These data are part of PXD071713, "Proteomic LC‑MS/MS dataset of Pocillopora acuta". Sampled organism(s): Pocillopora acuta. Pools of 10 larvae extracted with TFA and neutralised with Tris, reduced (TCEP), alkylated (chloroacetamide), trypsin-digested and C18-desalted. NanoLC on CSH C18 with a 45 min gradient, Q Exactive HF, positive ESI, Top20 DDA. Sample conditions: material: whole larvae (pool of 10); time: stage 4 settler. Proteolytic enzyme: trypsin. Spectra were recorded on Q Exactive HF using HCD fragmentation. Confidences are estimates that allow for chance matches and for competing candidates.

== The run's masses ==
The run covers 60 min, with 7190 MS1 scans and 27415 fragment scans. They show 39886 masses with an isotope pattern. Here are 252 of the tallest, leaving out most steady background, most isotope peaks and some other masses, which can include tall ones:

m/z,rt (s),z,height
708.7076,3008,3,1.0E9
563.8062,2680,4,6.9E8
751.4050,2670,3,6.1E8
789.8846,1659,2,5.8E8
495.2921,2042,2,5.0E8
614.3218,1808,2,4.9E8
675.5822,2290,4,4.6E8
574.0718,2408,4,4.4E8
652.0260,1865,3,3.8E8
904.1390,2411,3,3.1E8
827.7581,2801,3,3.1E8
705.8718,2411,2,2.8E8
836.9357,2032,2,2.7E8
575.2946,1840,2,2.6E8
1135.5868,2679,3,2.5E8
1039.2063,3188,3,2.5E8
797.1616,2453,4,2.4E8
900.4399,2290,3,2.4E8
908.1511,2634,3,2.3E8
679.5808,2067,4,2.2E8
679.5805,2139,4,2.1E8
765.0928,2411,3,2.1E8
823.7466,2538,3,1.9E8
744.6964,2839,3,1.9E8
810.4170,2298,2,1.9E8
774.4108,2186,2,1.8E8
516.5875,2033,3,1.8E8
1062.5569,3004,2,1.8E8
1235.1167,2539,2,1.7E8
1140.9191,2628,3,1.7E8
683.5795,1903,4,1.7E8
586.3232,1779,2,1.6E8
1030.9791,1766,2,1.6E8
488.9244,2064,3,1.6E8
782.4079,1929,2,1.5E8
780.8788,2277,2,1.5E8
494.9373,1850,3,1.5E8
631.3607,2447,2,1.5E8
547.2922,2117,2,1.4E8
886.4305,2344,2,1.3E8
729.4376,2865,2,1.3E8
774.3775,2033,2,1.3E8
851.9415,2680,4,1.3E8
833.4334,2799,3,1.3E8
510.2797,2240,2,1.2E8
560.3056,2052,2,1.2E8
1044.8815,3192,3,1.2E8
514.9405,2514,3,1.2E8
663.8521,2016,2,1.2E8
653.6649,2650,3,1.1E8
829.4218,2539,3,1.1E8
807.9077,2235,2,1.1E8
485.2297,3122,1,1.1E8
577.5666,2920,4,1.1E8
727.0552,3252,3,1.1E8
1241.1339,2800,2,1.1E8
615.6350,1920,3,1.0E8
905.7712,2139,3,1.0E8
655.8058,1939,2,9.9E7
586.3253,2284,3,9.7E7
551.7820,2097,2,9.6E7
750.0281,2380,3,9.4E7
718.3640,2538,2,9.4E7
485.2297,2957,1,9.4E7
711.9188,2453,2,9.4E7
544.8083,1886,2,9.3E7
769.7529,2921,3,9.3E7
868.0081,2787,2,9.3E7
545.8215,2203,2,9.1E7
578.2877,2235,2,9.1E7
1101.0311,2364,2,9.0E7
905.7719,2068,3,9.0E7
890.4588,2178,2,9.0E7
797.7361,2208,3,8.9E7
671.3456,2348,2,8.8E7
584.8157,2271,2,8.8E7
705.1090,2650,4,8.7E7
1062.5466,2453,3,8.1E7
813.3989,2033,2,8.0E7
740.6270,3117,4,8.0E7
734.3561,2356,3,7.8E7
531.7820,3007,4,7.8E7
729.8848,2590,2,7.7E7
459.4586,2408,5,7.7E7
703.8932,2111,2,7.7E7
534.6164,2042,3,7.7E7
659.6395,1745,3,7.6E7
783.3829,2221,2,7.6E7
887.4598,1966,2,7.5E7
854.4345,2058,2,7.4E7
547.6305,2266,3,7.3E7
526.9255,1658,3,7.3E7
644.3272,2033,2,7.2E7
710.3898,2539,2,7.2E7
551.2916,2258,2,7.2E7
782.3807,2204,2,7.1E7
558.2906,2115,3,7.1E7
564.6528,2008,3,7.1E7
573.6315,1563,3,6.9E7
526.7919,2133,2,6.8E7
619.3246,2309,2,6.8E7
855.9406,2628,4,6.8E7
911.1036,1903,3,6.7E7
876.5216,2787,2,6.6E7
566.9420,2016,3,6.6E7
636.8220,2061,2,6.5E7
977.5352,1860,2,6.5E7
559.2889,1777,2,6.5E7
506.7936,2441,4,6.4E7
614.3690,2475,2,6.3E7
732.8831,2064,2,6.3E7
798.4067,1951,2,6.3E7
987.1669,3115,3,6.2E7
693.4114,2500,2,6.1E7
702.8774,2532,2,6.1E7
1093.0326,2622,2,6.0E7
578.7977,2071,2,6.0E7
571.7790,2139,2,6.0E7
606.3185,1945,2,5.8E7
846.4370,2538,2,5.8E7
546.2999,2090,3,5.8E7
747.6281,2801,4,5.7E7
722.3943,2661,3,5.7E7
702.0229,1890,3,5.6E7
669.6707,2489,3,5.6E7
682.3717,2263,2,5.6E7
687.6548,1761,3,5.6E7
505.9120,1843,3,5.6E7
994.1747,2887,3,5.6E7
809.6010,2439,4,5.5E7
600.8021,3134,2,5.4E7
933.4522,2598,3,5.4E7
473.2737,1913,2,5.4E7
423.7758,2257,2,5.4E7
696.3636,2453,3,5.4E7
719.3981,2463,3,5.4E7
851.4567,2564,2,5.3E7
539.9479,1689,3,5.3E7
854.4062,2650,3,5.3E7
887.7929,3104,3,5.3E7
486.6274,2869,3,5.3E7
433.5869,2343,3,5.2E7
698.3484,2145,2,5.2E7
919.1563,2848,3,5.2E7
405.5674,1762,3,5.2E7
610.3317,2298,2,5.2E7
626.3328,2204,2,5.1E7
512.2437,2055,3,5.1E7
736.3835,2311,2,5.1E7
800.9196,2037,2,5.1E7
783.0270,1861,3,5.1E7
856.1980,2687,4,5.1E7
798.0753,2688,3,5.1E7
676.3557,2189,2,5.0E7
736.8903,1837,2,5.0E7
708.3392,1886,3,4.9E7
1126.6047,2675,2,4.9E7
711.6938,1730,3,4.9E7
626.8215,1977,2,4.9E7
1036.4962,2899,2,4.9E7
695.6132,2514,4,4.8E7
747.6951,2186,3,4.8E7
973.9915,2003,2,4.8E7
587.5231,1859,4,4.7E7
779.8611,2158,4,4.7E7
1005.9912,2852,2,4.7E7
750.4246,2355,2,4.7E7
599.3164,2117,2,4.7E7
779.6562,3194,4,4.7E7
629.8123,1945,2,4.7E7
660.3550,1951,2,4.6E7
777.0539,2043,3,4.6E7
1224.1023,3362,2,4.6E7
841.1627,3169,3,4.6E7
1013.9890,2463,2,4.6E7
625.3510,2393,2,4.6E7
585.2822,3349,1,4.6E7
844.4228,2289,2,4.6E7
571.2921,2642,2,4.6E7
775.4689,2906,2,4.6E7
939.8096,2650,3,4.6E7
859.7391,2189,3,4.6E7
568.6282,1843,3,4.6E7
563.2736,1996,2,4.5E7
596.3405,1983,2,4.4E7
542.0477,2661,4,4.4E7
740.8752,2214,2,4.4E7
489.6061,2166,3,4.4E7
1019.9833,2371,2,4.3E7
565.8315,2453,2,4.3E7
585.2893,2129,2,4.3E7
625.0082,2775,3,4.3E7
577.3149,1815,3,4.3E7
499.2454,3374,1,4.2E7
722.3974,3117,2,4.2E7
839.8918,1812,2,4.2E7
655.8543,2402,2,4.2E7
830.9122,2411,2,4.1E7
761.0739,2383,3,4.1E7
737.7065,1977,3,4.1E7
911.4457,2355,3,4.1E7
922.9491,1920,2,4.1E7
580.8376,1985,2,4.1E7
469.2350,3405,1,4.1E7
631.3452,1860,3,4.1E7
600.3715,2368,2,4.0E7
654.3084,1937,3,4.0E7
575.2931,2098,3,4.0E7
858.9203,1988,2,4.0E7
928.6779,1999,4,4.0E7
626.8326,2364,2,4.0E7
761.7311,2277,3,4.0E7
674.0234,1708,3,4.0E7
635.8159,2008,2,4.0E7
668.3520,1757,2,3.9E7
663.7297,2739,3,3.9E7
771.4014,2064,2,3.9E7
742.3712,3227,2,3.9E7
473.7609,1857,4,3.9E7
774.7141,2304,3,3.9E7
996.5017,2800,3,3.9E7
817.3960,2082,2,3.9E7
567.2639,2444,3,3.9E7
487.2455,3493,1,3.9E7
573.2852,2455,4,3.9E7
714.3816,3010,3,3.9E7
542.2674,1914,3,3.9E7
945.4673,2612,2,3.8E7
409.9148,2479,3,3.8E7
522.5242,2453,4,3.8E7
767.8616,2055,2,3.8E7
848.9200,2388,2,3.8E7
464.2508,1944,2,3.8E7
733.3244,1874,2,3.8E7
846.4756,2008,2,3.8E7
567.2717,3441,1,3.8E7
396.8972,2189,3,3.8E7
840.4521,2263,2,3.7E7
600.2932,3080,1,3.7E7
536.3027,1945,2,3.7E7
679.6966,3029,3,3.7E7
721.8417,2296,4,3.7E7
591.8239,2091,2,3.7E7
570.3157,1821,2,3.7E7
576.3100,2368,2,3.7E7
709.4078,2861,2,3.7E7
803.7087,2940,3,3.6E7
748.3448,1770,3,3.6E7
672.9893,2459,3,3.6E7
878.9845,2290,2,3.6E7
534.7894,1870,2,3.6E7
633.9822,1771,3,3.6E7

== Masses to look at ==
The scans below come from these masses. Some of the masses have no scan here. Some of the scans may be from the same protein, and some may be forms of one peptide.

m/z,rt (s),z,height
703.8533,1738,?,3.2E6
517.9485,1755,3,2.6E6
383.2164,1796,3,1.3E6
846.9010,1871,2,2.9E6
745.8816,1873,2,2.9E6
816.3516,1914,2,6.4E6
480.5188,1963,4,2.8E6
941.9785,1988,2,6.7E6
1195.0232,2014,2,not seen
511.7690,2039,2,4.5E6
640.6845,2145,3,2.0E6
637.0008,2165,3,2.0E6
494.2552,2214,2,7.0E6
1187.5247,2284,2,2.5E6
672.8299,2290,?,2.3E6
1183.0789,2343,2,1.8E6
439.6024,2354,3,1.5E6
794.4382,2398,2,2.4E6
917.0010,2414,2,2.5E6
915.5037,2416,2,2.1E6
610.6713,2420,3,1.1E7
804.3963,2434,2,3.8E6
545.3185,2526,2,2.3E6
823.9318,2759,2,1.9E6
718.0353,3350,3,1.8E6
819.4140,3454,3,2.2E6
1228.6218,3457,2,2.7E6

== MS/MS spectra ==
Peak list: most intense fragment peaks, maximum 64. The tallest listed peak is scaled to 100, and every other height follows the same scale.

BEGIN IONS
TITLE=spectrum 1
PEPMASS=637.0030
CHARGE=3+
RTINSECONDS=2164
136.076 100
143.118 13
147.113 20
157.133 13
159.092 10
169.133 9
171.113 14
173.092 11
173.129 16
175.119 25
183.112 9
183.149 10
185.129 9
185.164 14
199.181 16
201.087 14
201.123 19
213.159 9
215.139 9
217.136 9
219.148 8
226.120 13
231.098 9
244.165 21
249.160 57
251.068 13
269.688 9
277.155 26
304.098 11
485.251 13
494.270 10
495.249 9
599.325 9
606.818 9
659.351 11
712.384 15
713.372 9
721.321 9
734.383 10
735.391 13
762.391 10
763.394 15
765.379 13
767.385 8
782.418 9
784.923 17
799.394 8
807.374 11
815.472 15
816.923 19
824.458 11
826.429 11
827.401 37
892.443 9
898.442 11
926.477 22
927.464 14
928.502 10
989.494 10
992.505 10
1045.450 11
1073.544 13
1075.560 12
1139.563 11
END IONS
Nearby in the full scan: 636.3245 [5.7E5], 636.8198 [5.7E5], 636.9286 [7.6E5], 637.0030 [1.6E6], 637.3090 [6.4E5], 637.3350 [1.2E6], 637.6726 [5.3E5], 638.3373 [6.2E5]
Interpreted peaks:
| m/z | ion |
|---|---|
| 147.113 | y1+ +K |
| 765.379 | y6+ |
| 992.505 | y8+ +NI |
| 1139.563 | y9+ +F |
| 767.385 | y13++ |
| 816.923 | y14++ +V |
| 898.442 | y15++ +Y |
| 277.155 | b2+ +LY |
| 928.502 | y8-CH4SO+ |
| 735.391 | y13-CH4SO++ |
| 784.923 | y14-CH4SO++ |
| 249.160 | a2+ |
| 485.251 | int. SLHF |
| 136.076 | immonium Y |
Rank 1: LYVGSLHFNITEQM(ox)IK
Est. probability: 90%
From: RRM domain-containing protein (pdam_00017023, A0A3M6V2W1, Pocillopora damicornis)

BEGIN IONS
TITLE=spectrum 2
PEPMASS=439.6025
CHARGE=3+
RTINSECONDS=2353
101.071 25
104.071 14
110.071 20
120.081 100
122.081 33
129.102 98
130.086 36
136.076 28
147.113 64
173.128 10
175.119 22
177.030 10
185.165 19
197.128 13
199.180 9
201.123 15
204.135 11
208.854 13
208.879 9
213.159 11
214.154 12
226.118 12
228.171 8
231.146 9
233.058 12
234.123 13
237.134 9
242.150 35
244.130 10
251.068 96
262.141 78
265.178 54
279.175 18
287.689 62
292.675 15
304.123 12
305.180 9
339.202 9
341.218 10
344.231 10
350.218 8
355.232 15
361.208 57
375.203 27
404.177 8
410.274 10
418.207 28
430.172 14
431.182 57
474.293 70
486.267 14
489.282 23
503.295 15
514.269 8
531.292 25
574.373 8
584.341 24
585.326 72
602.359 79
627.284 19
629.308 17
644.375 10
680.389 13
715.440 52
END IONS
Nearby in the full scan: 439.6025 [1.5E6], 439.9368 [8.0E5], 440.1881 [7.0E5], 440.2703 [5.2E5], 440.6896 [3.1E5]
Interpreted peaks:
| m/z | ion |
|---|---|
| 147.113 | y1+ +K |
| 262.141 | y2+ +D |
| 361.208 | y3+ +V |
| 474.293 | y4+ +L |
| 228.171 | b2+ +VK |
| 489.282 | b4+ +NF |
| 602.359 | b5+ +L |
| 715.440 | b6+ +L |
| 129.102 | y1-H2O+ |
| 130.086 | y1-NH3+ |
| 244.130 | y2-H2O+ |
| 584.341 | y5-H2O+ |
| 585.326 | y5-NH3+ |
| 292.675 | y5-H2O++ |
| 574.373 | a5+ |
| 341.218 | int. QLV |
| 355.232 | int. LLQ |
| 375.203 | int. NFL |
| 503.295 | int. KNFL |
| 101.071 | immonium Q |
| 120.081 | immonium F |
Rank 1: VKNFLLQLVDK
Est. probability: 99%
From: VWFA domain-containing protein (pdam_00008052, A0A3M6TE67, Pocillopora damicornis)

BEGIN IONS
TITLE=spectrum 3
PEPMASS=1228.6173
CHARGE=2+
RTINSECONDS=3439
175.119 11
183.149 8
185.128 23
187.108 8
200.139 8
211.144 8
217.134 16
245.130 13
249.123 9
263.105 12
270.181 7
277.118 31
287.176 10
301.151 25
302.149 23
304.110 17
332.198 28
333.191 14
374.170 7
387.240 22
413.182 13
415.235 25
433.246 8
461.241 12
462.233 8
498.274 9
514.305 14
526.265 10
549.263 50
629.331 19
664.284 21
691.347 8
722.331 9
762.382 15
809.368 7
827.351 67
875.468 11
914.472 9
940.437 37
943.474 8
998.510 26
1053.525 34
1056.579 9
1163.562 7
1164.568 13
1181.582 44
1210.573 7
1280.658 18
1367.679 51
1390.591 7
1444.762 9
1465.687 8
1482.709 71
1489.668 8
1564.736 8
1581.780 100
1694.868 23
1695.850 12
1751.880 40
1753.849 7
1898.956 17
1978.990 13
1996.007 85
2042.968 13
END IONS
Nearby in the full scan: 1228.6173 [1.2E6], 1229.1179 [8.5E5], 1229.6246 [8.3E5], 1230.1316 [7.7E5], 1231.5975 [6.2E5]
Interpreted peaks:
| m/z | ion |
|---|---|
| 175.119 | y1+ +R |
| 333.191 | y3+ +TG |
| 462.233 | y4+ +E |
| 549.263 | y5+ +S |
| 664.284 | y6+ +D |
| 827.351 | y7+ +Y |
| 940.437 | y8+ +I |
| 1053.525 | y9+ +L |
| 1181.582 | y10+ +Q |
| 1280.658 | y11+ +V |
| 1367.679 | y12+ +S |
| 1482.709 | y13+ +D |
| 1581.780 | y14+ +V |
| 1694.868 | y15+ +I |
| 1751.880 | y16+ +G |
| 1898.956 | y17+ +F |
| 1996.007 | y18+ +P |
| 998.510 | y18++ |
| 185.128 | b2+ +AI |
| 332.198 | b3+ +F |
| 461.241 | b4+ +E |
| 762.382 | b7+ +PFG |
| 875.468 | b8+ +I |
| 1163.562 | y10-H2O+ |
| 1164.568 | y10-NH3+ |
| 1465.687 | y13-NH3+ |
| 1564.736 | y14-NH3+ |
| 1978.990 | y18-NH3+ |
| 433.246 | a4+ |
| 187.108 | int. SV |
| 217.134 | int. PF-CO |
| 245.130 | int. PF |
| 249.123 | int. FE-CO |
| 270.181 | int. GIV |
| 277.118 | int. FE |
| 302.149 | int. PFG |
| 374.170 | int. FEP |
| 415.235 | int. PFGI |
| 514.305 | int. PFGIV |
| 629.331 | int. PFGIVD |
Rank 1: AIFEPFGIVDSVQLIYDSETGR
Est. probability: 99%
From: RRM domain-containing protein (pdam_00017023, A0A3M6V2W1, Pocillopora damicornis)

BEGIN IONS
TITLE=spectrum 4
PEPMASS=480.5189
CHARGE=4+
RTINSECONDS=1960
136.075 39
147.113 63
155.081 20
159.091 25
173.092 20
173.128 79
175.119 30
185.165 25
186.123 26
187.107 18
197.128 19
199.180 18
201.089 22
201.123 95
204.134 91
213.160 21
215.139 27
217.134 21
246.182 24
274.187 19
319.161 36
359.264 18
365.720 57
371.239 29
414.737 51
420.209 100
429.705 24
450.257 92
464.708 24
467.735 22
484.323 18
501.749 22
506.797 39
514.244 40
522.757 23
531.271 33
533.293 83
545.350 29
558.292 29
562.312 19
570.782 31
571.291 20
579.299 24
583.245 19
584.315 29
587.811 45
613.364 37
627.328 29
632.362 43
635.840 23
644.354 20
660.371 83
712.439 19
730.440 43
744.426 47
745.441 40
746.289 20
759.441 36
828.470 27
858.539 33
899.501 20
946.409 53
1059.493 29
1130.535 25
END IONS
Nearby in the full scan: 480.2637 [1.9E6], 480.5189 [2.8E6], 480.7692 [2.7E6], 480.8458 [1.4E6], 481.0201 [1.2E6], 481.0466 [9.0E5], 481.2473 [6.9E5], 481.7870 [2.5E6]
Interpreted peaks:
| m/z | ion |
|---|---|
| 147.113 | y1+ +K |
| 204.134 | y2+ +G |
| 319.161 | y3+ +D |
| 420.209 | y4+ +T |
| 533.293 | y5+ +I |
| 632.362 | y6+ +V |
| 745.441 | y7+ +L |
| 531.271 | b10++ |
| 587.811 | b11++ +L |
| 644.354 | b12++ +L |
| 186.123 | y2-H2O+ |
| 187.107 | y2-NH3+ |
| 522.757 | b10-NH3++ |
| 579.299 | b11-NH3++ |
| 635.840 | b12-NH3++ |
Rank 1: NGM(ox)RPGVPHVLLVITDGK
Est. probability: 90%
From: VWFA domain-containing protein (pdam_00008052, A0A3M6TE67, Pocillopora damicornis)

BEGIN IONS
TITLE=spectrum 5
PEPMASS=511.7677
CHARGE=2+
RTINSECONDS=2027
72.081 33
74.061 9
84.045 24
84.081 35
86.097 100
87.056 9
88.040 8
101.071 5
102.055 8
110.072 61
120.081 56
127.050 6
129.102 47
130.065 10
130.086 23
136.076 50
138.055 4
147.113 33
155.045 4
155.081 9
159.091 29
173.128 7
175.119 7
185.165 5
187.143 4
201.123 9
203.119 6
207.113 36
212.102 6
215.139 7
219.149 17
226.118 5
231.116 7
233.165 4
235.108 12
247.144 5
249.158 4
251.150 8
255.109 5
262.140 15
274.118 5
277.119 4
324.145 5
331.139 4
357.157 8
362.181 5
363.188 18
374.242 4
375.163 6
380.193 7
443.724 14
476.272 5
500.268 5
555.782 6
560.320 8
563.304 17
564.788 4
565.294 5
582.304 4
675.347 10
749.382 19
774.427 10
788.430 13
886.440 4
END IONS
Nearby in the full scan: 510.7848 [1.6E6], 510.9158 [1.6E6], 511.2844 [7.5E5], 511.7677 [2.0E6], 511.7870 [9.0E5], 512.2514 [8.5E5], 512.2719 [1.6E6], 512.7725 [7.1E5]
Interpreted peaks:
| m/z | ion |
|---|---|
| 147.113 | y1+ +K |
| 374.242 | y3+ +NL |
| 560.320 | y4+ +W |
| 675.347 | y5+ +D |
| 788.430 | y6+ +L |
| 235.108 | b2+ +AY |
| 129.102 | y1-H2O+ |
| 130.086 | y1-NH3+ |
| 207.113 | a2+ |
| 84.081 | immonium K-NH3 |
| 86.097 | immonium L/I |
| 87.056 | immonium N |
| 88.040 | immonium D |
| 136.076 | immonium Y |
| 159.091 | immonium W |
Rank 1: AYLDWNLK
Est. probability: 99%
From: VWFA domain-containing protein (pdam_00008052, A0A3M6TE67, Pocillopora damicornis)
Likely co-fragmented peptide: GDSFELHWSITDK, 3+, precursor 512.24. Ions: y2+ 262.140, y3+ 363.188, y4+ 476.272, y5+ 563.304, y6+ 749.382, y7+ 886.440

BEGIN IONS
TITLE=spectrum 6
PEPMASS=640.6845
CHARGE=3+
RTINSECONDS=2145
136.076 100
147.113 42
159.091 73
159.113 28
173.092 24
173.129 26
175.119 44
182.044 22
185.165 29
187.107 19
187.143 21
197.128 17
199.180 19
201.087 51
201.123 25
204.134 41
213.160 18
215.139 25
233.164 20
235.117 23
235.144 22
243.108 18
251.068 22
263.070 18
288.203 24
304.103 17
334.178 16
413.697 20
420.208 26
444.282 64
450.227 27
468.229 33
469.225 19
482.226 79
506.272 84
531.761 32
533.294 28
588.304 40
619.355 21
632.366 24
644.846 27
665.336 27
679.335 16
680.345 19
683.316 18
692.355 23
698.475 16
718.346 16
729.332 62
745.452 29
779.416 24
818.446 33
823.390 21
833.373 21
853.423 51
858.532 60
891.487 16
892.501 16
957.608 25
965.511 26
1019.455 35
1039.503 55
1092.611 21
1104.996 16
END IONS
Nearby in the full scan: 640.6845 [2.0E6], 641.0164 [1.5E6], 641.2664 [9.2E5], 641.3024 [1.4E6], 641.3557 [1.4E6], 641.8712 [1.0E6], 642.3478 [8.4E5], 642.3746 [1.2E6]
Interpreted peaks:
| m/z | ion |
|---|---|
| 147.113 | y1+ +K |
| 204.134 | y2+ +G |
| 420.208 | y4+ +TD |
| 533.294 | y5+ +I |
| 632.366 | y6+ +V |
| 745.452 | y7+ +L |
| 858.532 | y8+ +L |
| 957.608 | y9+ +V |
| 729.332 | b7+ |
| 413.697 | b8++ +P |
| 482.226 | b9++ +H |
| 531.761 | b10++ +V |
| 588.304 | b11++ +L |
| 644.846 | b12++ +L |
| 187.107 | y2-NH3+ |
Rank 1: N(deam)GMRP(ox)GVPHVLLVITDGK
Est. probability: 50%
Runners-up: N(deam)GM(ox)RPGVPHVLLVITDGK (45%)
The doubt is over which residue is modified.
From: VWFA domain-containing protein (pdam_00008052, A0A3M6TE67, Pocillopora damicornis)

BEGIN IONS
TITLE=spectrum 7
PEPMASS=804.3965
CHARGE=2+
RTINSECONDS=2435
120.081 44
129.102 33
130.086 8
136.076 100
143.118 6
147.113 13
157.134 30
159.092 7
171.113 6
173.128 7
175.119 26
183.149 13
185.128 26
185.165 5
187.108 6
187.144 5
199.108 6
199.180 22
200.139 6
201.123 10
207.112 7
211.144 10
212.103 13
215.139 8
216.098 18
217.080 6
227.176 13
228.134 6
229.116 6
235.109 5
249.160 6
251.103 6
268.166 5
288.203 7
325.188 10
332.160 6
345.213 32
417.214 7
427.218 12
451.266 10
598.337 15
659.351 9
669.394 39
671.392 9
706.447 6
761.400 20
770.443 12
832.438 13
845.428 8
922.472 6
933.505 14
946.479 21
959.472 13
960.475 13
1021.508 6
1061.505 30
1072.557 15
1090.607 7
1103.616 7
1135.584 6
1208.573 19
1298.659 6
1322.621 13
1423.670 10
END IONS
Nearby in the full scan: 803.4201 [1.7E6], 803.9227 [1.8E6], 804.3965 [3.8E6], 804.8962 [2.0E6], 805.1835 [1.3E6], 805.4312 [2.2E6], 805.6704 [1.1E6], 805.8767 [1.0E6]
Interpreted peaks:
| m/z | ion |
|---|---|
| 175.119 | y1+ +R |
| 288.203 | y2+ +L |
| 451.266 | y3+ +Y |
| 598.337 | y4+ +F |
| 761.400 | y5+ +Y |
| 832.438 | y6+ +A |
| 946.479 | y7+ +N |
| 1061.505 | y8+ +D |
| 1208.573 | y9+ +F |
| 1322.621 | y10+ +N |
| 1423.670 | y11+ +T |
| 185.128 | b2+ +AL |
| 268.166 | b3-H2O+ |
| 157.134 | a2+ |
| 187.144 | int. LT-CO |
| 207.112 | int. AY-CO |
| 215.139 | int. LT |
| 216.098 | int. TN |
| 235.109 | int. AY |
| 120.081 | immonium F |
| 136.076 | immonium Y |
Rank 1: ALTNFDNAYFYLR
Est. probability: 99%
From: Uncharacterized protein (pdam_00006213, A0A3M6UTU4, Pocillopora damicornis)

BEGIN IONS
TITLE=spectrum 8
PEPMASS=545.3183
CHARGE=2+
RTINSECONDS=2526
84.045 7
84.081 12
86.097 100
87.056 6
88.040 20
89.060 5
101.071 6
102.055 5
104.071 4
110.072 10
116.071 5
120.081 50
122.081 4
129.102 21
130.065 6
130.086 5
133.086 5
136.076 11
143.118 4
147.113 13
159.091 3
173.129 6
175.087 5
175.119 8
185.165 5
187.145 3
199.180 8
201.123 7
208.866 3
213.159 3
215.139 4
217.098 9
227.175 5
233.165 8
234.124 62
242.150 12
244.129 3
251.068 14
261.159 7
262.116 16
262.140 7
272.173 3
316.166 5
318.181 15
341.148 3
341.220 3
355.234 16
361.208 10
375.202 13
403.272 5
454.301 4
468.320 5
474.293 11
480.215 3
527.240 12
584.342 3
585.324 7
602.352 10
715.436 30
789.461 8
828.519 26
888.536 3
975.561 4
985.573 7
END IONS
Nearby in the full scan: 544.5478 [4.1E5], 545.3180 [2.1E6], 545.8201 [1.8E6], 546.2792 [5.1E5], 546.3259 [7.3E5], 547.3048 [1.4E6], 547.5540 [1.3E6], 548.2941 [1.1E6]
Compared with scan 2, the neutral mass is about 227.16 Da lighter. Recurring here: that scan's y1+, y2+, y3+ and y4+. Moved by the same mass: scan 2's b4+ to 262.116 (b2+ here), b5+ to 375.202 (b3+ here).
Interpreted peaks:
| m/z | ion |
|---|---|
| 147.113 | y1+ +K |
| 262.140 | y2+ +D |
| 361.208 | y3+ +V |
| 474.293 | y4+ +L |
| 602.352 | y5+ +Q |
| 715.436 | y6+ +L |
| 828.519 | y7+ +L |
| 262.116 | b2+ +NF |
| 375.202 | b3+ +L |
| 129.102 | y1-H2O+ |
| 130.086 | y1-NH3+ |
| 244.129 | y2-H2O+ |
| 584.342 | y5-H2O+ |
| 585.324 | y5-NH3+ |
| 87.056 | a1+ |
| 234.124 | a2+ |
| 185.165 | int. LV-CO |
| 199.180 | int. LL-CO |
| 213.159 | int. LV |
| 227.175 | int. LL |
| 233.165 | int. FL-CO |
| 242.150 | int. LQ |
| 261.159 | int. FL |
| 341.220 | int. QLV |
| 355.234 | int. LLQ |
| 454.301 | int. LQLV |
| 468.320 | int. LLQL |
| 84.045 | immonium Q-NH3 |
| 84.081 | immonium K-NH3 |
| 86.097 | immonium L/I |
| 88.040 | immonium D |
| 101.071 | immonium Q |
| 120.081 | immonium F |
Rank 1: NFLLQLVDK
Est. probability: 99%
From: VWFA domain-containing protein (pdam_00008052, A0A3M6TE67, Pocillopora damicornis)

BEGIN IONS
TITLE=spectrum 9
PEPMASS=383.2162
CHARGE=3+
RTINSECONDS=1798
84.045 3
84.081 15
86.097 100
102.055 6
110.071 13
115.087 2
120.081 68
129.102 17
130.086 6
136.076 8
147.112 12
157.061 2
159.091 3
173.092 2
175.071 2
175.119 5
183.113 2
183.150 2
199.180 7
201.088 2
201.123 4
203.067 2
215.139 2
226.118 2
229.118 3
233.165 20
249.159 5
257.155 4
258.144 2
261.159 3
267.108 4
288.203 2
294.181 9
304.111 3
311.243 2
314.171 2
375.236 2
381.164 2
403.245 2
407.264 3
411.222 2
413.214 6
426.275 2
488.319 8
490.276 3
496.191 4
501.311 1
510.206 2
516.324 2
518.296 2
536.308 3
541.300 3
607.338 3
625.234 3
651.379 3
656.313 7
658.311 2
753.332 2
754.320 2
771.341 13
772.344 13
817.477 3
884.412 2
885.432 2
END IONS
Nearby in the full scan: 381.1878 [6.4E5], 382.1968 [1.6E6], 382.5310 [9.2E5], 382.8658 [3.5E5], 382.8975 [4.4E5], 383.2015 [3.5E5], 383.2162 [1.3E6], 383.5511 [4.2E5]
Interpreted peaks:
| m/z | ion |
|---|---|
| 147.112 | y1+ +K |
| 294.181 | y2+ +F |
| 407.264 | y3+ +I |
| 536.308 | y4+ +E |
| 607.338 | y5+ +A |
| 817.477 | y7+ +PL |
| 203.067 | b2+ +SD |
| 541.300 | b5+ +KPL |
| 129.102 | y1-H2O+ |
| 130.086 | y1-NH3+ |
| 518.296 | y4-H2O+ |
| 175.071 | a2+ |
| 173.092 | int. AE-CO |
| 201.088 | int. AE |
| 233.165 | int. IF-CO |
| 261.159 | int. IF |
| 314.171 | int. LAE |
| 411.222 | int. PLAE |
| 84.045 | immonium E-H2O |
| 84.081 | immonium K-NH3 |
| 86.097 | immonium L/I |
| 102.055 | immonium E |
| 120.081 | immonium F |
Rank 1: SDKPLAEIFK
Est. probability: 99%
From: SGTA homodimerisation domain-containing protein (pdam_00014482, A0A3M6UZX2, Pocillopora damicornis)

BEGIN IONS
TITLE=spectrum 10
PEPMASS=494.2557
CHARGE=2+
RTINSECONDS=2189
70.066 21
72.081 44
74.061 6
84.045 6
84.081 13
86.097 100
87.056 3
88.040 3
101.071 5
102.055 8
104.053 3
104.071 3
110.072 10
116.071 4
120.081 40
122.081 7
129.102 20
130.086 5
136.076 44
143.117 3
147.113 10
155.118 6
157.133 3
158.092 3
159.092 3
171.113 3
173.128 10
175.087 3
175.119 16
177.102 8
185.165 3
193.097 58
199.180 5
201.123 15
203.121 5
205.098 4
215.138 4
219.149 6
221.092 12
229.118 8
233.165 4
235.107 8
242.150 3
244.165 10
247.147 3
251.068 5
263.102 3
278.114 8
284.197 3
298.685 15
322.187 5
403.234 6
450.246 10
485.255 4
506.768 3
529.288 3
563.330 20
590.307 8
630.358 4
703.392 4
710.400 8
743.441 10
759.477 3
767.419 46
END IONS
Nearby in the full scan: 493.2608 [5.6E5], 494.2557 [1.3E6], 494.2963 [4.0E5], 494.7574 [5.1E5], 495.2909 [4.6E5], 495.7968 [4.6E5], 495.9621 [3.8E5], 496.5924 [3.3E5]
Interpreted peaks:
| m/z | ion |
|---|---|
| 175.119 | y1+ +R |
| 322.187 | y2+ +F |
| 450.246 | y3+ +Q |
| 563.330 | y4+ +L |
| 710.400 | y5+ +F |
| 767.419 | y6+ +G |
| 221.092 | b2+ +GY |
| 278.114 | b3+ +G |
| 158.092 | y1-NH3+ |
| 193.097 | a2+ |
| 485.255 | precursor-H2O++ |
| 177.102 | int. GF-CO |
| 205.098 | int. GF |
| 242.150 | int. LQ |
| 84.045 | immonium Q-NH3 |
| 86.097 | immonium L/I |
| 101.071 | immonium Q |
| 120.081 | immonium F |
| 136.076 | immonium Y |
Rank 1: GYGFLQFR
Est. probability: 99%
From: RRM domain-containing protein (pdam_00017023, A0A3M6V2W1, Pocillopora damicornis)

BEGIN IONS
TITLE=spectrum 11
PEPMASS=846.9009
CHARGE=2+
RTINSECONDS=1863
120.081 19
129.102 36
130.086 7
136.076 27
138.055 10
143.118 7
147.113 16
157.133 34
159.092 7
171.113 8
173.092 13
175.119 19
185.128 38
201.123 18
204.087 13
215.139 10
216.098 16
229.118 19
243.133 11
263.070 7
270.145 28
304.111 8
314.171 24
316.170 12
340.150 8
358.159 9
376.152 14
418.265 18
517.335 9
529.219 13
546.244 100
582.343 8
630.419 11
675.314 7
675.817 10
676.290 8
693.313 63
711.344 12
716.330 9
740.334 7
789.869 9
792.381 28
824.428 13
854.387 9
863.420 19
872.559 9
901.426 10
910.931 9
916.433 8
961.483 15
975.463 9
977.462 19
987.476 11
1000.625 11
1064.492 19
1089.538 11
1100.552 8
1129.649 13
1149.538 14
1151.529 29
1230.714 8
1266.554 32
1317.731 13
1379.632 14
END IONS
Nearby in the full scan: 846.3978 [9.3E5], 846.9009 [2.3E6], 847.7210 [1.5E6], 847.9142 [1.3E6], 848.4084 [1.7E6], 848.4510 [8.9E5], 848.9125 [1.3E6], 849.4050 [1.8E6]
Interpreted peaks:
| m/z | ion |
|---|---|
| 175.119 | y1+ +R |
| 546.244 | y4+ +PC(cam)N |
| 693.313 | y5+ +F |
| 792.381 | y6+ +V |
| 863.420 | y7+ +A |
| 977.462 | y8+ +N |
| 1064.492 | y9+ +S |
| 1151.529 | y10+ +S |
| 1266.554 | y11+ +D |
| 1379.632 | y12+ +L |
| 185.128 | b2+ +AI |
| 314.171 | b3+ +E |
| 901.426 | b9+ |
| 529.219 | y4-NH3+ |
| 676.290 | y5-NH3+ |
| 157.133 | a2+ |
| 143.118 | int. AV-CO |
| 171.113 | int. AV |
| 201.123 | int. LD-CO |
| 215.139 | int. IE-CO |
| 229.118 | int. LD |
| 243.133 | int. IE |
| 340.150 | int. ELD-H2O |
| 358.159 | int. ELD |
| 120.081 | immonium F |
Rank 1: AIELDSSNAVFPC(cam)NR
Est. probability: 99%
From: SGTA homodimerisation domain-containing protein (pdam_00014482, A0A3M6UZX2, Pocillopora damicornis)

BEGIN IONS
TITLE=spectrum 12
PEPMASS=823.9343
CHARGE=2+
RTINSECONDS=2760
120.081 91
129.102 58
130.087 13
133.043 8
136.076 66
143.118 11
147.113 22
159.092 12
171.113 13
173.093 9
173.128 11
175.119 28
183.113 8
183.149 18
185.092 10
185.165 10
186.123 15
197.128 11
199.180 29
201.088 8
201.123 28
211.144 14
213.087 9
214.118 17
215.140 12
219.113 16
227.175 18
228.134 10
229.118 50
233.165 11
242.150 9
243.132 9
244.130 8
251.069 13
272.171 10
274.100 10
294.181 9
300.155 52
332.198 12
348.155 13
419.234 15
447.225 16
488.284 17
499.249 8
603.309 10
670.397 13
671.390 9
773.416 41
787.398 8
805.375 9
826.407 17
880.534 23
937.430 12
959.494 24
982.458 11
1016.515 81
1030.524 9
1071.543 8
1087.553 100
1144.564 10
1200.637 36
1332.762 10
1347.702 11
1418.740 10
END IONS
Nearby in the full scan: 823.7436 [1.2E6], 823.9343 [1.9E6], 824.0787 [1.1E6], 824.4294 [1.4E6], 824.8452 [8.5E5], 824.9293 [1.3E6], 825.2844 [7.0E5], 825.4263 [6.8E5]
Interpreted peaks:
| m/z | ion |
|---|---|
| 175.119 | y1+ +R |
| 488.284 | y4+ +EAL |
| 603.309 | y5+ +D |
| 773.416 | y7+ +GL |
| 959.494 | y8+ +W |
| 1016.515 | y9+ +G |
| 1087.553 | y10+ +A |
| 1200.637 | y11+ +I |
| 1347.702 | y12+ +F |
| 1418.740 | y13+ +A |
| 229.118 | b2+ +VE |
| 300.155 | b3+ +A |
| 447.225 | b4+ +F |
| 201.123 | a2+ |
| 143.118 | int. GL-CO |
| 171.113 | int. GL |
| 173.093 | int. EA-CO |
| 201.088 | int. EA |
| 219.113 | int. AF |
| 242.150 | int. IAG |
| 332.198 | int. AFI |
| 348.155 | int. EAF |
| 120.081 | immonium F |
| 159.092 | immonium W |
Rank 1: VEAFIAGWGLDEALR
Est. probability: 99%
From: phosphoenolpyruvate mutase (pdam_00006616, A0A3M6T8N3, Pocillopora damicornis)

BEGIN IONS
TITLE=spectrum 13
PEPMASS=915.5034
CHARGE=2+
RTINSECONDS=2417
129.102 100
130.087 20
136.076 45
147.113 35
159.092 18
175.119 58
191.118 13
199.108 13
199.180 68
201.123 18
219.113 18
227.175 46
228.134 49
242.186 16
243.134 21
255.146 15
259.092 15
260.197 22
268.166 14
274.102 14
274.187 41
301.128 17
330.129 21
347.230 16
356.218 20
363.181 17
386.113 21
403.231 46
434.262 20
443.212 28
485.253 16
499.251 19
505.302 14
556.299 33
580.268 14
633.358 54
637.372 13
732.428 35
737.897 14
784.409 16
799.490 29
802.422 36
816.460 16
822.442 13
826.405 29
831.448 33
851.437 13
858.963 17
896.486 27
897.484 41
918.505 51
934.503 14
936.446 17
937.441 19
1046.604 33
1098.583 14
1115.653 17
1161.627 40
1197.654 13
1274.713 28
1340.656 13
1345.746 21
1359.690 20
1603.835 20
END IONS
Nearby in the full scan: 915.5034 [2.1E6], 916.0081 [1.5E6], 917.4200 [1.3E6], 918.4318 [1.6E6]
Interpreted peaks:
| m/z | ion |
|---|---|
| 147.113 | y1+ +K |
| 260.197 | y2+ +L |
| 347.230 | y3+ +S |
| 434.262 | y4+ +S |
| 505.302 | y5+ +A |
| 633.358 | y7+ +GA |
| 732.428 | y8+ +V |
| 918.505 | y9+ +W |
| 1046.604 | y10+ +K |
| 1161.627 | y11+ +D |
| 1274.713 | y12+ +L |
| 1345.746 | y13+ +A |
| 737.897 | y14++ +E |
| 1603.835 | y15+ +E |
| 802.422 | y15++ |
| 858.963 | y16++ +I |
| 227.175 | b2+ +II |
| 356.218 | b3+ +E |
| 556.299 | b5+ +EA |
| 784.409 | b7+ +LD |
| 1098.583 | b9+ +KW |
| 1197.654 | b10+ +V |
| 129.102 | y1-H2O+ |
| 130.087 | y1-NH3+ |
| 242.186 | y2-H2O+ |
| 199.180 | a2+ |
| 201.123 | int. SL |
| 228.134 | int. VGA |
| 243.134 | int. IE |
| 259.092 | int. EE |
| 330.129 | int. EEA |
| 443.212 | int. IEEA |
| 159.092 | immonium W |
Rank 1: IIEEALDKWVGAASSLK
Est. probability: 99%
From: Peptidase metallopeptidase domain-containing protein (PMEA_00016443, A0AAU9VQW1, Pocillopora meandrina)

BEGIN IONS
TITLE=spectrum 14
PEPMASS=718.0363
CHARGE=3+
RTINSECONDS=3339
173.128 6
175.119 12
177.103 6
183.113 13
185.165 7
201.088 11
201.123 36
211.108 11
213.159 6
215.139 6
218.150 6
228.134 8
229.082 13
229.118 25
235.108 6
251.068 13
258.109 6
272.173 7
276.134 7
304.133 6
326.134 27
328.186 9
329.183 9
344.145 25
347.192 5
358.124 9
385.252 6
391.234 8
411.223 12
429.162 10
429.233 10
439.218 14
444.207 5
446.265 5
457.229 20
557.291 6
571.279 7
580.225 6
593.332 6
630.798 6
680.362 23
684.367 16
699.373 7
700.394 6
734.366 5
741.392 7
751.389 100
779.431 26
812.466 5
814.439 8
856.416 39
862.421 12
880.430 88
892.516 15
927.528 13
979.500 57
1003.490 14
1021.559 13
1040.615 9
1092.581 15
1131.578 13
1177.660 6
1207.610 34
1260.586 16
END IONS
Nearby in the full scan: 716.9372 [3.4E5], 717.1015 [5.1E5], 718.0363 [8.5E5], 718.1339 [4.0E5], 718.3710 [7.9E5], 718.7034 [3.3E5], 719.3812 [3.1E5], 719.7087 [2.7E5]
Interpreted peaks:
| m/z | ion |
|---|---|
| 218.150 | y2+ +AK |
| 347.192 | y3+ +E |
| 446.265 | y4+ +V |
| 593.332 | y5+ +F |
| 680.362 | y6+ +S |
| 779.431 | y7+ +V |
| 892.516 | y8+ +I |
| 1021.559 | y9+ +E |
| 571.279 | b5+ |
| 684.367 | b6+ +I |
| 741.392 | b7+ +G |
| 856.416 | b8+ +D |
| 1003.490 | b9+ +F |
| 1260.586 | b11+ +QE |
| 630.798 | b11++ |
| 201.123 | y2-NH3+ |
| 329.183 | y3-H2O+ |
| 429.233 | y4-NH3+ |
Rank 1: ADRDLIGDFQEIVSFVEAK
Est. probability: 99%
From: Thioredoxin-like fold domain-containing protein (pdam_00010649, A0A3M6U2P0, Pocillopora damicornis)

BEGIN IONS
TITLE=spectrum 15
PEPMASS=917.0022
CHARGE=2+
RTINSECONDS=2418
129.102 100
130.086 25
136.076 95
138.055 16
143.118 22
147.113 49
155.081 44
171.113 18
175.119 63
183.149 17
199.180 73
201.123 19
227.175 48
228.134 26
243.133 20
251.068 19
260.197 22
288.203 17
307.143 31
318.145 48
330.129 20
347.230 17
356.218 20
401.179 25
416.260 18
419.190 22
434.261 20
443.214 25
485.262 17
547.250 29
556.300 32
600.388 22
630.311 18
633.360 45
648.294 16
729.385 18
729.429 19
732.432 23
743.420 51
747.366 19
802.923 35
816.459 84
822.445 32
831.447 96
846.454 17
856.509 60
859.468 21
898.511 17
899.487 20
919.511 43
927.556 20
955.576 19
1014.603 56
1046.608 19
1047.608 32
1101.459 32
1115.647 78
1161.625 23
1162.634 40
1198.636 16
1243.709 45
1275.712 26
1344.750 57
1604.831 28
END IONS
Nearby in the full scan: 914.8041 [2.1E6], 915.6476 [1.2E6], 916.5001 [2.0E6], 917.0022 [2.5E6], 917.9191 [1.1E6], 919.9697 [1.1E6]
Interpreted peaks:
| m/z | ion |
|---|---|
| 147.113 | y1+ +K |
| 260.197 | y2+ +L |
| 347.230 | y3+ +S |
| 434.261 | y4+ +S |
| 633.360 | y7+ +GAA |
| 732.432 | y8+ +V |
| 1046.608 | y10+ +KW |
| 1161.625 | y11+ +D |
| 227.175 | b2+ +II |
| 356.218 | b3+ +E |
| 485.262 | b4+ +E |
| 556.300 | b5+ +A |
| 129.102 | y1-H2O+ |
| 130.086 | y1-NH3+ |
| 729.385 | y14-NH3++ |
| 199.180 | a2+ |
| 228.134 | int. VGA |
| 330.129 | int. EEA |
| 443.214 | int. IEEA |
| 1047.608 | y10+ isotope |
| 1162.634 | y11+ isotope |
Rank 1: IIEEALDKWVGAASSLK at M+3
Est. probability: 99%
From: Peptidase metallopeptidase domain-containing protein (PMEA_00016443, A0AAU9VQW1, Pocillopora meandrina)

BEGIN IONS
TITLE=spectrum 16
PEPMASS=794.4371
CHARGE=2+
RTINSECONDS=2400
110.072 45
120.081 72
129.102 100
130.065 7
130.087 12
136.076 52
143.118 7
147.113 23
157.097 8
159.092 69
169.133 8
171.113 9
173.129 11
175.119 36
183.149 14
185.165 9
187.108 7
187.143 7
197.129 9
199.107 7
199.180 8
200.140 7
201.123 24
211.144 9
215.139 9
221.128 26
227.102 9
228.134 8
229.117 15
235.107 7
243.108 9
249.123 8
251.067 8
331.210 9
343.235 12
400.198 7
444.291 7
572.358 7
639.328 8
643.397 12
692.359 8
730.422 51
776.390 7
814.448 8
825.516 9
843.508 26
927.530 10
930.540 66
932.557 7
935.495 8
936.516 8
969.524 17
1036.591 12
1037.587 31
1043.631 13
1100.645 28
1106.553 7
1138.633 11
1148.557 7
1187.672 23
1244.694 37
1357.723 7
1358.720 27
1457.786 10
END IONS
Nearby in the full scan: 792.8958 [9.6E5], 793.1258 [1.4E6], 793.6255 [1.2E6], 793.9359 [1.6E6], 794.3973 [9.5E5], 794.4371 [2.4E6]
Interpreted peaks:
| m/z | ion |
|---|---|
| 175.119 | y1+ +R |
| 331.210 | y3+ +GV |
| 444.291 | y4+ +L |
| 572.358 | y5+ +Q |
| 643.397 | y6+ +A |
| 730.422 | y7+ +S |
| 843.508 | y8+ +I |
| 930.540 | y9+ +S |
| 1043.631 | y10+ +L |
| 1100.645 | y11+ +G |
| 1187.672 | y12+ +S |
| 1244.694 | y13+ +G |
| 157.097 | b2+ +GV |
| 400.198 | b4+ +WG |
| 639.328 | b7-H2O+ |
| 129.102 | a2+ |
| 143.118 | int. GL-CO |
| 171.113 | int. GL |
| 173.129 | int. LS-CO |
| 201.123 | int. LS |
| 159.092 | immonium W |
Rank 1: GVWGSGLSISAQLGVR at M+1
Est. probability: 99%
From: phosphoenolpyruvate mutase (pdam_00006616, A0A3M6T8N3, Pocillopora damicornis)

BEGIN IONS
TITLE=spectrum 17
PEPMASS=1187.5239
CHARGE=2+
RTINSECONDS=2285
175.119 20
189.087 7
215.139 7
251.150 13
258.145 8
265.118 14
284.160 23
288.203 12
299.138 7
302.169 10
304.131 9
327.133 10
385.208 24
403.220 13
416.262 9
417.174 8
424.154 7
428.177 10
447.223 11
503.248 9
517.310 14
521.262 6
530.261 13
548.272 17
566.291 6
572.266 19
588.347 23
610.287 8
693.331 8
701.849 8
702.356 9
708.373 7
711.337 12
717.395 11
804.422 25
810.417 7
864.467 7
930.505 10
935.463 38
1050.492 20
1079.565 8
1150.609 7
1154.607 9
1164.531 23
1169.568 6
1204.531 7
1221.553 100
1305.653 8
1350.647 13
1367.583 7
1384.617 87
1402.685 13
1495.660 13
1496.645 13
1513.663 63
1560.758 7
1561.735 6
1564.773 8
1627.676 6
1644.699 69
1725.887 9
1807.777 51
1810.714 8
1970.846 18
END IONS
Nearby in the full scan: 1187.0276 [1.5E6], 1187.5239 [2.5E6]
Interpreted peaks:
| m/z | ion |
|---|---|
| 175.119 | y1+ +R |
| 288.203 | y2+ +L |
| 416.262 | y3+ +Q |
| 517.310 | y4+ +T |
| 588.347 | y5+ +A |
| 717.395 | y6+ +E |
| 804.422 | y7+ +S |
| 935.463 | y8+ +M |
| 1050.492 | y9+ +D |
| 1164.531 | y10+ +N |
| 1221.553 | y11+ +G |
| 1384.617 | y12+ +Y |
| 1513.663 | y13+ +E |
| 1644.699 | y14+ +M |
| 1807.777 | y15+ +Y |
| 189.087 | b2+ +TS |
| 302.169 | b3+ +L |
| 403.220 | b4+ +T |
| 1204.531 | y11-NH3+ |
| 1367.583 | y12-NH3+ |
| 1495.660 | y13-H2O+ |
| 1496.645 | y13-NH3+ |
| 1627.676 | y14-NH3+ |
| 284.160 | b3-H2O+ |
| 385.208 | b4-H2O+ |
| 548.272 | b5-H2O+ |
| 711.337 | b6-H2O+ |
| 215.139 | int. LT |
| 265.118 | int. TY |
| 299.138 | int. YY-CO |
| 327.133 | int. YY |
| 424.154 | int. YME |
Rank 1: TSLTYYMEYGNDMSEATQLR at M+1
Est. probability: 99%
From: Peptidase metallopeptidase domain-containing protein (PMEA_00016443, A0AAU9VQW1, Pocillopora meandrina)

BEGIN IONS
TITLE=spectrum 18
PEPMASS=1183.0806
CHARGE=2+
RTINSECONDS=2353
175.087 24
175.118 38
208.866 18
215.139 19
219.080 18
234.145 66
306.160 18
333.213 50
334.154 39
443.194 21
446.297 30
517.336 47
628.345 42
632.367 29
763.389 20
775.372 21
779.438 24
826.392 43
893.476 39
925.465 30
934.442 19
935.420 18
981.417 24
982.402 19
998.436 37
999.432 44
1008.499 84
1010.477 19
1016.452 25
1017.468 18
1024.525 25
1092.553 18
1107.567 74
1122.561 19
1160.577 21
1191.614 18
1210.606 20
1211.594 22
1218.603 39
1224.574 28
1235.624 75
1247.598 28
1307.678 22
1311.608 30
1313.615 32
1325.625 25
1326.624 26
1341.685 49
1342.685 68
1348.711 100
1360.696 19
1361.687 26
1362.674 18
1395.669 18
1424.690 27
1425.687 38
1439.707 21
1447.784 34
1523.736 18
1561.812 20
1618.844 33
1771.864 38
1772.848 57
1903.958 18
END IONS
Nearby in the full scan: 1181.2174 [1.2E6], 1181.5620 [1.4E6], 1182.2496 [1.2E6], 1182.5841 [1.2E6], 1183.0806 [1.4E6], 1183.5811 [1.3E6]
Interpreted peaks:
| m/z | ion |
|---|---|
| 234.145 | y2+ +SK |
| 333.213 | y3+ +V |
| 446.297 | y4+ +L |
| 517.336 | y5+ +A |
| 632.367 | y6+ +D |
| 779.438 | y7+ +F |
| 893.476 | y8+ +N |
| 1008.499 | y9+ +D |
| 1107.567 | y10+ +V |
| 1235.624 | y11+ +Q |
| 1348.711 | y12+ +L |
| 1447.784 | y13+ +V |
| 1561.812 | y14+ +N |
| 1618.844 | y15+ +G |
| 1903.958 | y18+ +GNN |
| 1016.452 | b10+ |
| 1218.603 | y11-NH3+ |
| 1017.468 | y19-NH3++ |
| 443.194 | b4-H2O+ |
| 998.436 | b10-H2O+ |
| 999.432 | b10-NH3+ |
| 215.139 | a2+ |
| 219.080 | int. AM(ox) |
Rank 1: EIAM(ox)GNNGNVLQVDNFDALVSK at M+1
Est. probability: 99%
From: VWFA domain-containing protein (pdam_00008052, A0A3M6TE67, Pocillopora damicornis)

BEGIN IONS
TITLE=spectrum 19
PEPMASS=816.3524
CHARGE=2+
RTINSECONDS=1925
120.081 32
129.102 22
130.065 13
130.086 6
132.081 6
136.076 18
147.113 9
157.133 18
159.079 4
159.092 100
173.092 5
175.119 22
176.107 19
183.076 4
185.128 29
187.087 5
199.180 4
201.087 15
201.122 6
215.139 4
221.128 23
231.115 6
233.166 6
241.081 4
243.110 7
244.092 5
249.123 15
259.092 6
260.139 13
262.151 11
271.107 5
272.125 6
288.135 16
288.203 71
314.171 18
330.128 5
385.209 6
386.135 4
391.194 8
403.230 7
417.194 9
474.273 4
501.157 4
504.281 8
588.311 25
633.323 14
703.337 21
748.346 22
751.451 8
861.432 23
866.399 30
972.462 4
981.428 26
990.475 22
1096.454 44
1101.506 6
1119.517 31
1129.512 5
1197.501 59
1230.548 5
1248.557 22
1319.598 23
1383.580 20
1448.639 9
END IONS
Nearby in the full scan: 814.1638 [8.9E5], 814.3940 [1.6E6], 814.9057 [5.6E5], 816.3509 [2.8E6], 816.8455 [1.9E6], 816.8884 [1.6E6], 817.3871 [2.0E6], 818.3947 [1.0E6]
Interpreted peaks:
| m/z | ion |
|---|---|
| 175.119 | y1+ +R |
| 288.203 | y2+ +I |
| 403.230 | y3+ +D |
| 588.311 | y5+ +NA |
| 703.337 | y6+ +D |
| 866.399 | y7+ +Y |
| 981.428 | y8+ +D |
| 1096.454 | y9+ +D |
| 1197.501 | y10+ +T |
| 1383.580 | y11+ +W |
| 249.123 | b2+ +FT |
| 231.115 | b2-H2O+ |
| 417.194 | b3-H2O+ |
| 221.128 | a2+ |
| 260.139 | int. TW-CO |
| 288.135 | int. TW |
| 120.081 | immonium F |
| 136.076 | immonium Y |
| 159.092 | immonium W |
Rank 1: FTWTDDYDNADIR
Est. probability: 99%
From: Peptidase metallopeptidase domain-containing protein (PMEA_00016443, A0AAU9VQW1, Pocillopora meandrina)

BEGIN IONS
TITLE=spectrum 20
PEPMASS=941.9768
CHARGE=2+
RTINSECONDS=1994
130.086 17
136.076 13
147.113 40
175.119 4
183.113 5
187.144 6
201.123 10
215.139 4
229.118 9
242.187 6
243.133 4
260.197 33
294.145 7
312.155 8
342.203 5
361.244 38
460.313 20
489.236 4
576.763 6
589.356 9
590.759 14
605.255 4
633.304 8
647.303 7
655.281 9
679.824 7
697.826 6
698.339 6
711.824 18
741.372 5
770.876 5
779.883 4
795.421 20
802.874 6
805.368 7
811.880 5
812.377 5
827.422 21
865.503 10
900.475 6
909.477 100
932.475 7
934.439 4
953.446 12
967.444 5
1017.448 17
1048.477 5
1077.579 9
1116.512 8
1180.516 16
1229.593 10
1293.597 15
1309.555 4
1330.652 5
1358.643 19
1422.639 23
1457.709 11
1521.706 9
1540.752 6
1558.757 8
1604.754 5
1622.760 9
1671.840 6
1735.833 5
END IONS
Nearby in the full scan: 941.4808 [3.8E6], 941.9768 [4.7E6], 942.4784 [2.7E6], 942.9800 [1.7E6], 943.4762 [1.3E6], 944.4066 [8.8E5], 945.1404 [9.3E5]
Interpreted peaks: none
Rank 1: no reliable match

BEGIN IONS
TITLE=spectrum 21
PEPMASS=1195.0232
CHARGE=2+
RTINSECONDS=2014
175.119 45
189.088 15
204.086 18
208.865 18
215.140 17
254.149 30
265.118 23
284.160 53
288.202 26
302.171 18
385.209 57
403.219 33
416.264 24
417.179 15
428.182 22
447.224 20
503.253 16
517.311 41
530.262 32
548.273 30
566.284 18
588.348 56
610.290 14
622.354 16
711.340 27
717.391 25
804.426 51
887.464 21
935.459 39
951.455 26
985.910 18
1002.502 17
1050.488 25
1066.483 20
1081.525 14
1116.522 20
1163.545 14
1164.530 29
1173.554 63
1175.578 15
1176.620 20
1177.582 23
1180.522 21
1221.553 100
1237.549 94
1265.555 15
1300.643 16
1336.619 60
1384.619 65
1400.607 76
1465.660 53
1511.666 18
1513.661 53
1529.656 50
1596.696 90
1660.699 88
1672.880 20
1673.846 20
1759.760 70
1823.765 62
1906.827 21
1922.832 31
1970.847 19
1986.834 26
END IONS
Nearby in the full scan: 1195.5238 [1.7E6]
Interpreted peaks:
| m/z | ion |
|---|---|
| 175.119 | y1+ +R |
| 288.202 | y2+ +L |
| 416.264 | y3+ +Q |
| 517.311 | y4+ +T |
| 588.348 | y5+ +A |
| 717.391 | y6+ +E |
| 804.426 | y7+ +S |
| 935.459 | y8+ +M |
| 1050.488 | y9+ +D |
| 1164.530 | y10+ +N |
| 1221.553 | y11+ +G |
| 1384.619 | y12+ +Y |
| 1513.661 | y13+ +E |
| 1660.699 | y14+ +M(ox) |
| 1823.765 | y15+ +Y |
| 1986.834 | y16+ +Y |
| 189.088 | b2+ +TS |
| 302.171 | b3+ +L |
| 403.219 | b4+ +T |
| 566.284 | b5+ +Y |
| 1596.696 | y14-CH4SO+ |
| 1759.760 | y15-CH4SO+ |
| 1922.832 | y16-CH4SO+ |
| 284.160 | b3-H2O+ |
| 385.209 | b4-H2O+ |
| 548.273 | b5-H2O+ |
| 711.340 | b6-H2O+ |
| 215.140 | int. LT |
| 265.118 | int. TY |
| 428.182 | int. TYY |
Rank 1: TSLTYYM(ox)EYGNDMSEATQLR
Est. probability: 50%
Runners-up: TSLTYYMEYGNDM(ox)SEATQLR (45%)
The doubt is over which residue is modified.
From: Peptidase metallopeptidase domain-containing protein (PMEA_00016443, A0AAU9VQW1, Pocillopora meandrina)

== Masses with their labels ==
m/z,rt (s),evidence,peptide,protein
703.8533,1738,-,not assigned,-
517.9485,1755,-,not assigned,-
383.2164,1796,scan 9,SDKPLAEIFK,SGTA homodimerisation domain-containing protein (A0A3M6UZX2)
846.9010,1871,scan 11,AIELDSSNAVFPC(cam)NR,SGTA homodimerisation domain-containing protein (A0A3M6UZX2)
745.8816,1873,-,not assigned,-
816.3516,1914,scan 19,FTWTDDYDNADIR,Peptidase metallopeptidase domain-containing protein (A0AAU9VQW1)
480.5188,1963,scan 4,NGM(ox)RPGVPHVLLVITDGK,VWFA domain-containing protein (A0A3M6TE67)
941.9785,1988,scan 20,not assigned,-
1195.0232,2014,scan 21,TSLTYYM(ox)EYGNDMSEATQLR (site uncertain),Peptidase metallopeptidase domain-containing protein (A0AAU9VQW1)
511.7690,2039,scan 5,AYLDWNLK,VWFA domain-containing protein (A0A3M6TE67)
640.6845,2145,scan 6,N(deam)GMRP(ox)GVPHVLLVITDGK (site uncertain),VWFA domain-containing protein (A0A3M6TE67)
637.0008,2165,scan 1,LYVGSLHFNITEQM(ox)IK,RRM domain-containing protein (A0A3M6V2W1)
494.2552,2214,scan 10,GYGFLQFR,RRM domain-containing protein (A0A3M6V2W1)
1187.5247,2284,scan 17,TSLTYYMEYGNDMSEATQLR at M+1,Peptidase metallopeptidase domain-containing protein (A0AAU9VQW1)
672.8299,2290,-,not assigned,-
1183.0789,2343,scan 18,EIAM(ox)GNNGNVLQVDNFDALVSK at M+1,VWFA domain-containing protein (A0A3M6TE67)
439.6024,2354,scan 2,VKNFLLQLVDK,VWFA domain-containing protein (A0A3M6TE67)
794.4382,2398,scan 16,GVWGSGLSISAQLGVR at M+1,phosphoenolpyruvate mutase (A0A3M6T8N3)
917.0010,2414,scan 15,IIEEALDKWVGAASSLK at M+3,Peptidase metallopeptidase domain-containing protein (A0AAU9VQW1)
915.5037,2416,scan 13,IIEEALDKWVGAASSLK,Peptidase metallopeptidase domain-containing protein (A0AAU9VQW1)
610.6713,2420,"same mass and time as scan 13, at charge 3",IIEEALDKWVGAASSLK,Peptidase metallopeptidase domain-containing protein (A0AAU9VQW1)
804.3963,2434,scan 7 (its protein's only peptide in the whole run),ALTNFDNAYFYLR,Uncharacterized protein (A0A3M6UTU4) (rests on one peptide)
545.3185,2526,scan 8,NFLLQLVDK,VWFA domain-containing protein (A0A3M6TE67)
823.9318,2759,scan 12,VEAFIAGWGLDEALR,phosphoenolpyruvate mutase (A0A3M6T8N3)
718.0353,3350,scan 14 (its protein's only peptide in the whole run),ADRDLIGDFQEIVSFVEAK,Thioredoxin-like fold domain-containing protein (A0A3M6U2P0) (rests on one peptide)
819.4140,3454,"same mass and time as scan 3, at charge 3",AIFEPFGIVDSVQLIYDSETGR,RRM domain-containing protein (A0A3M6V2W1)
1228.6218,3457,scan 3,AIFEPFGIVDSVQLIYDSETGR,RRM domain-containing protein (A0A3M6V2W1)

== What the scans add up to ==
- Scans 1, 3 and 10: 3 peptides of RRM domain-containing protein (pdam_00017023, A0A3M6V2W1, Pocillopora damicornis). These scans cover residues 299-336 and 339-346 of its 550 residues.
- Scans 2, 4, 5, 6, 8 and 18: 5 peptides of VWFA domain-containing protein (pdam_00008052, A0A3M6TE67, Pocillopora damicornis). These scans cover residues 230-240, 259-266, 308-325 and 363-384 of its 523 residues.
- Scans 9 and 11: 2 peptides of SGTA homodimerisation domain-containing protein (pdam_00014482, A0A3M6UZX2, Pocillopora damicornis). These scans cover residues 94-103 and 151-165 of its 329 residues.
- Scans 12 and 16: 2 peptides of phosphoenolpyruvate mutase (pdam_00006616, A0A3M6T8N3, Pocillopora damicornis). These scans cover residues 72-87 and 190-204 of its 325 residues.
- Scans 13, 15, 17, 19 and 21: 3 peptides of Peptidase metallopeptidase domain-containing protein (PMEA_00016443, A0AAU9VQW1, Pocillopora meandrina). These scans cover residues 624-673 of its 798 residues.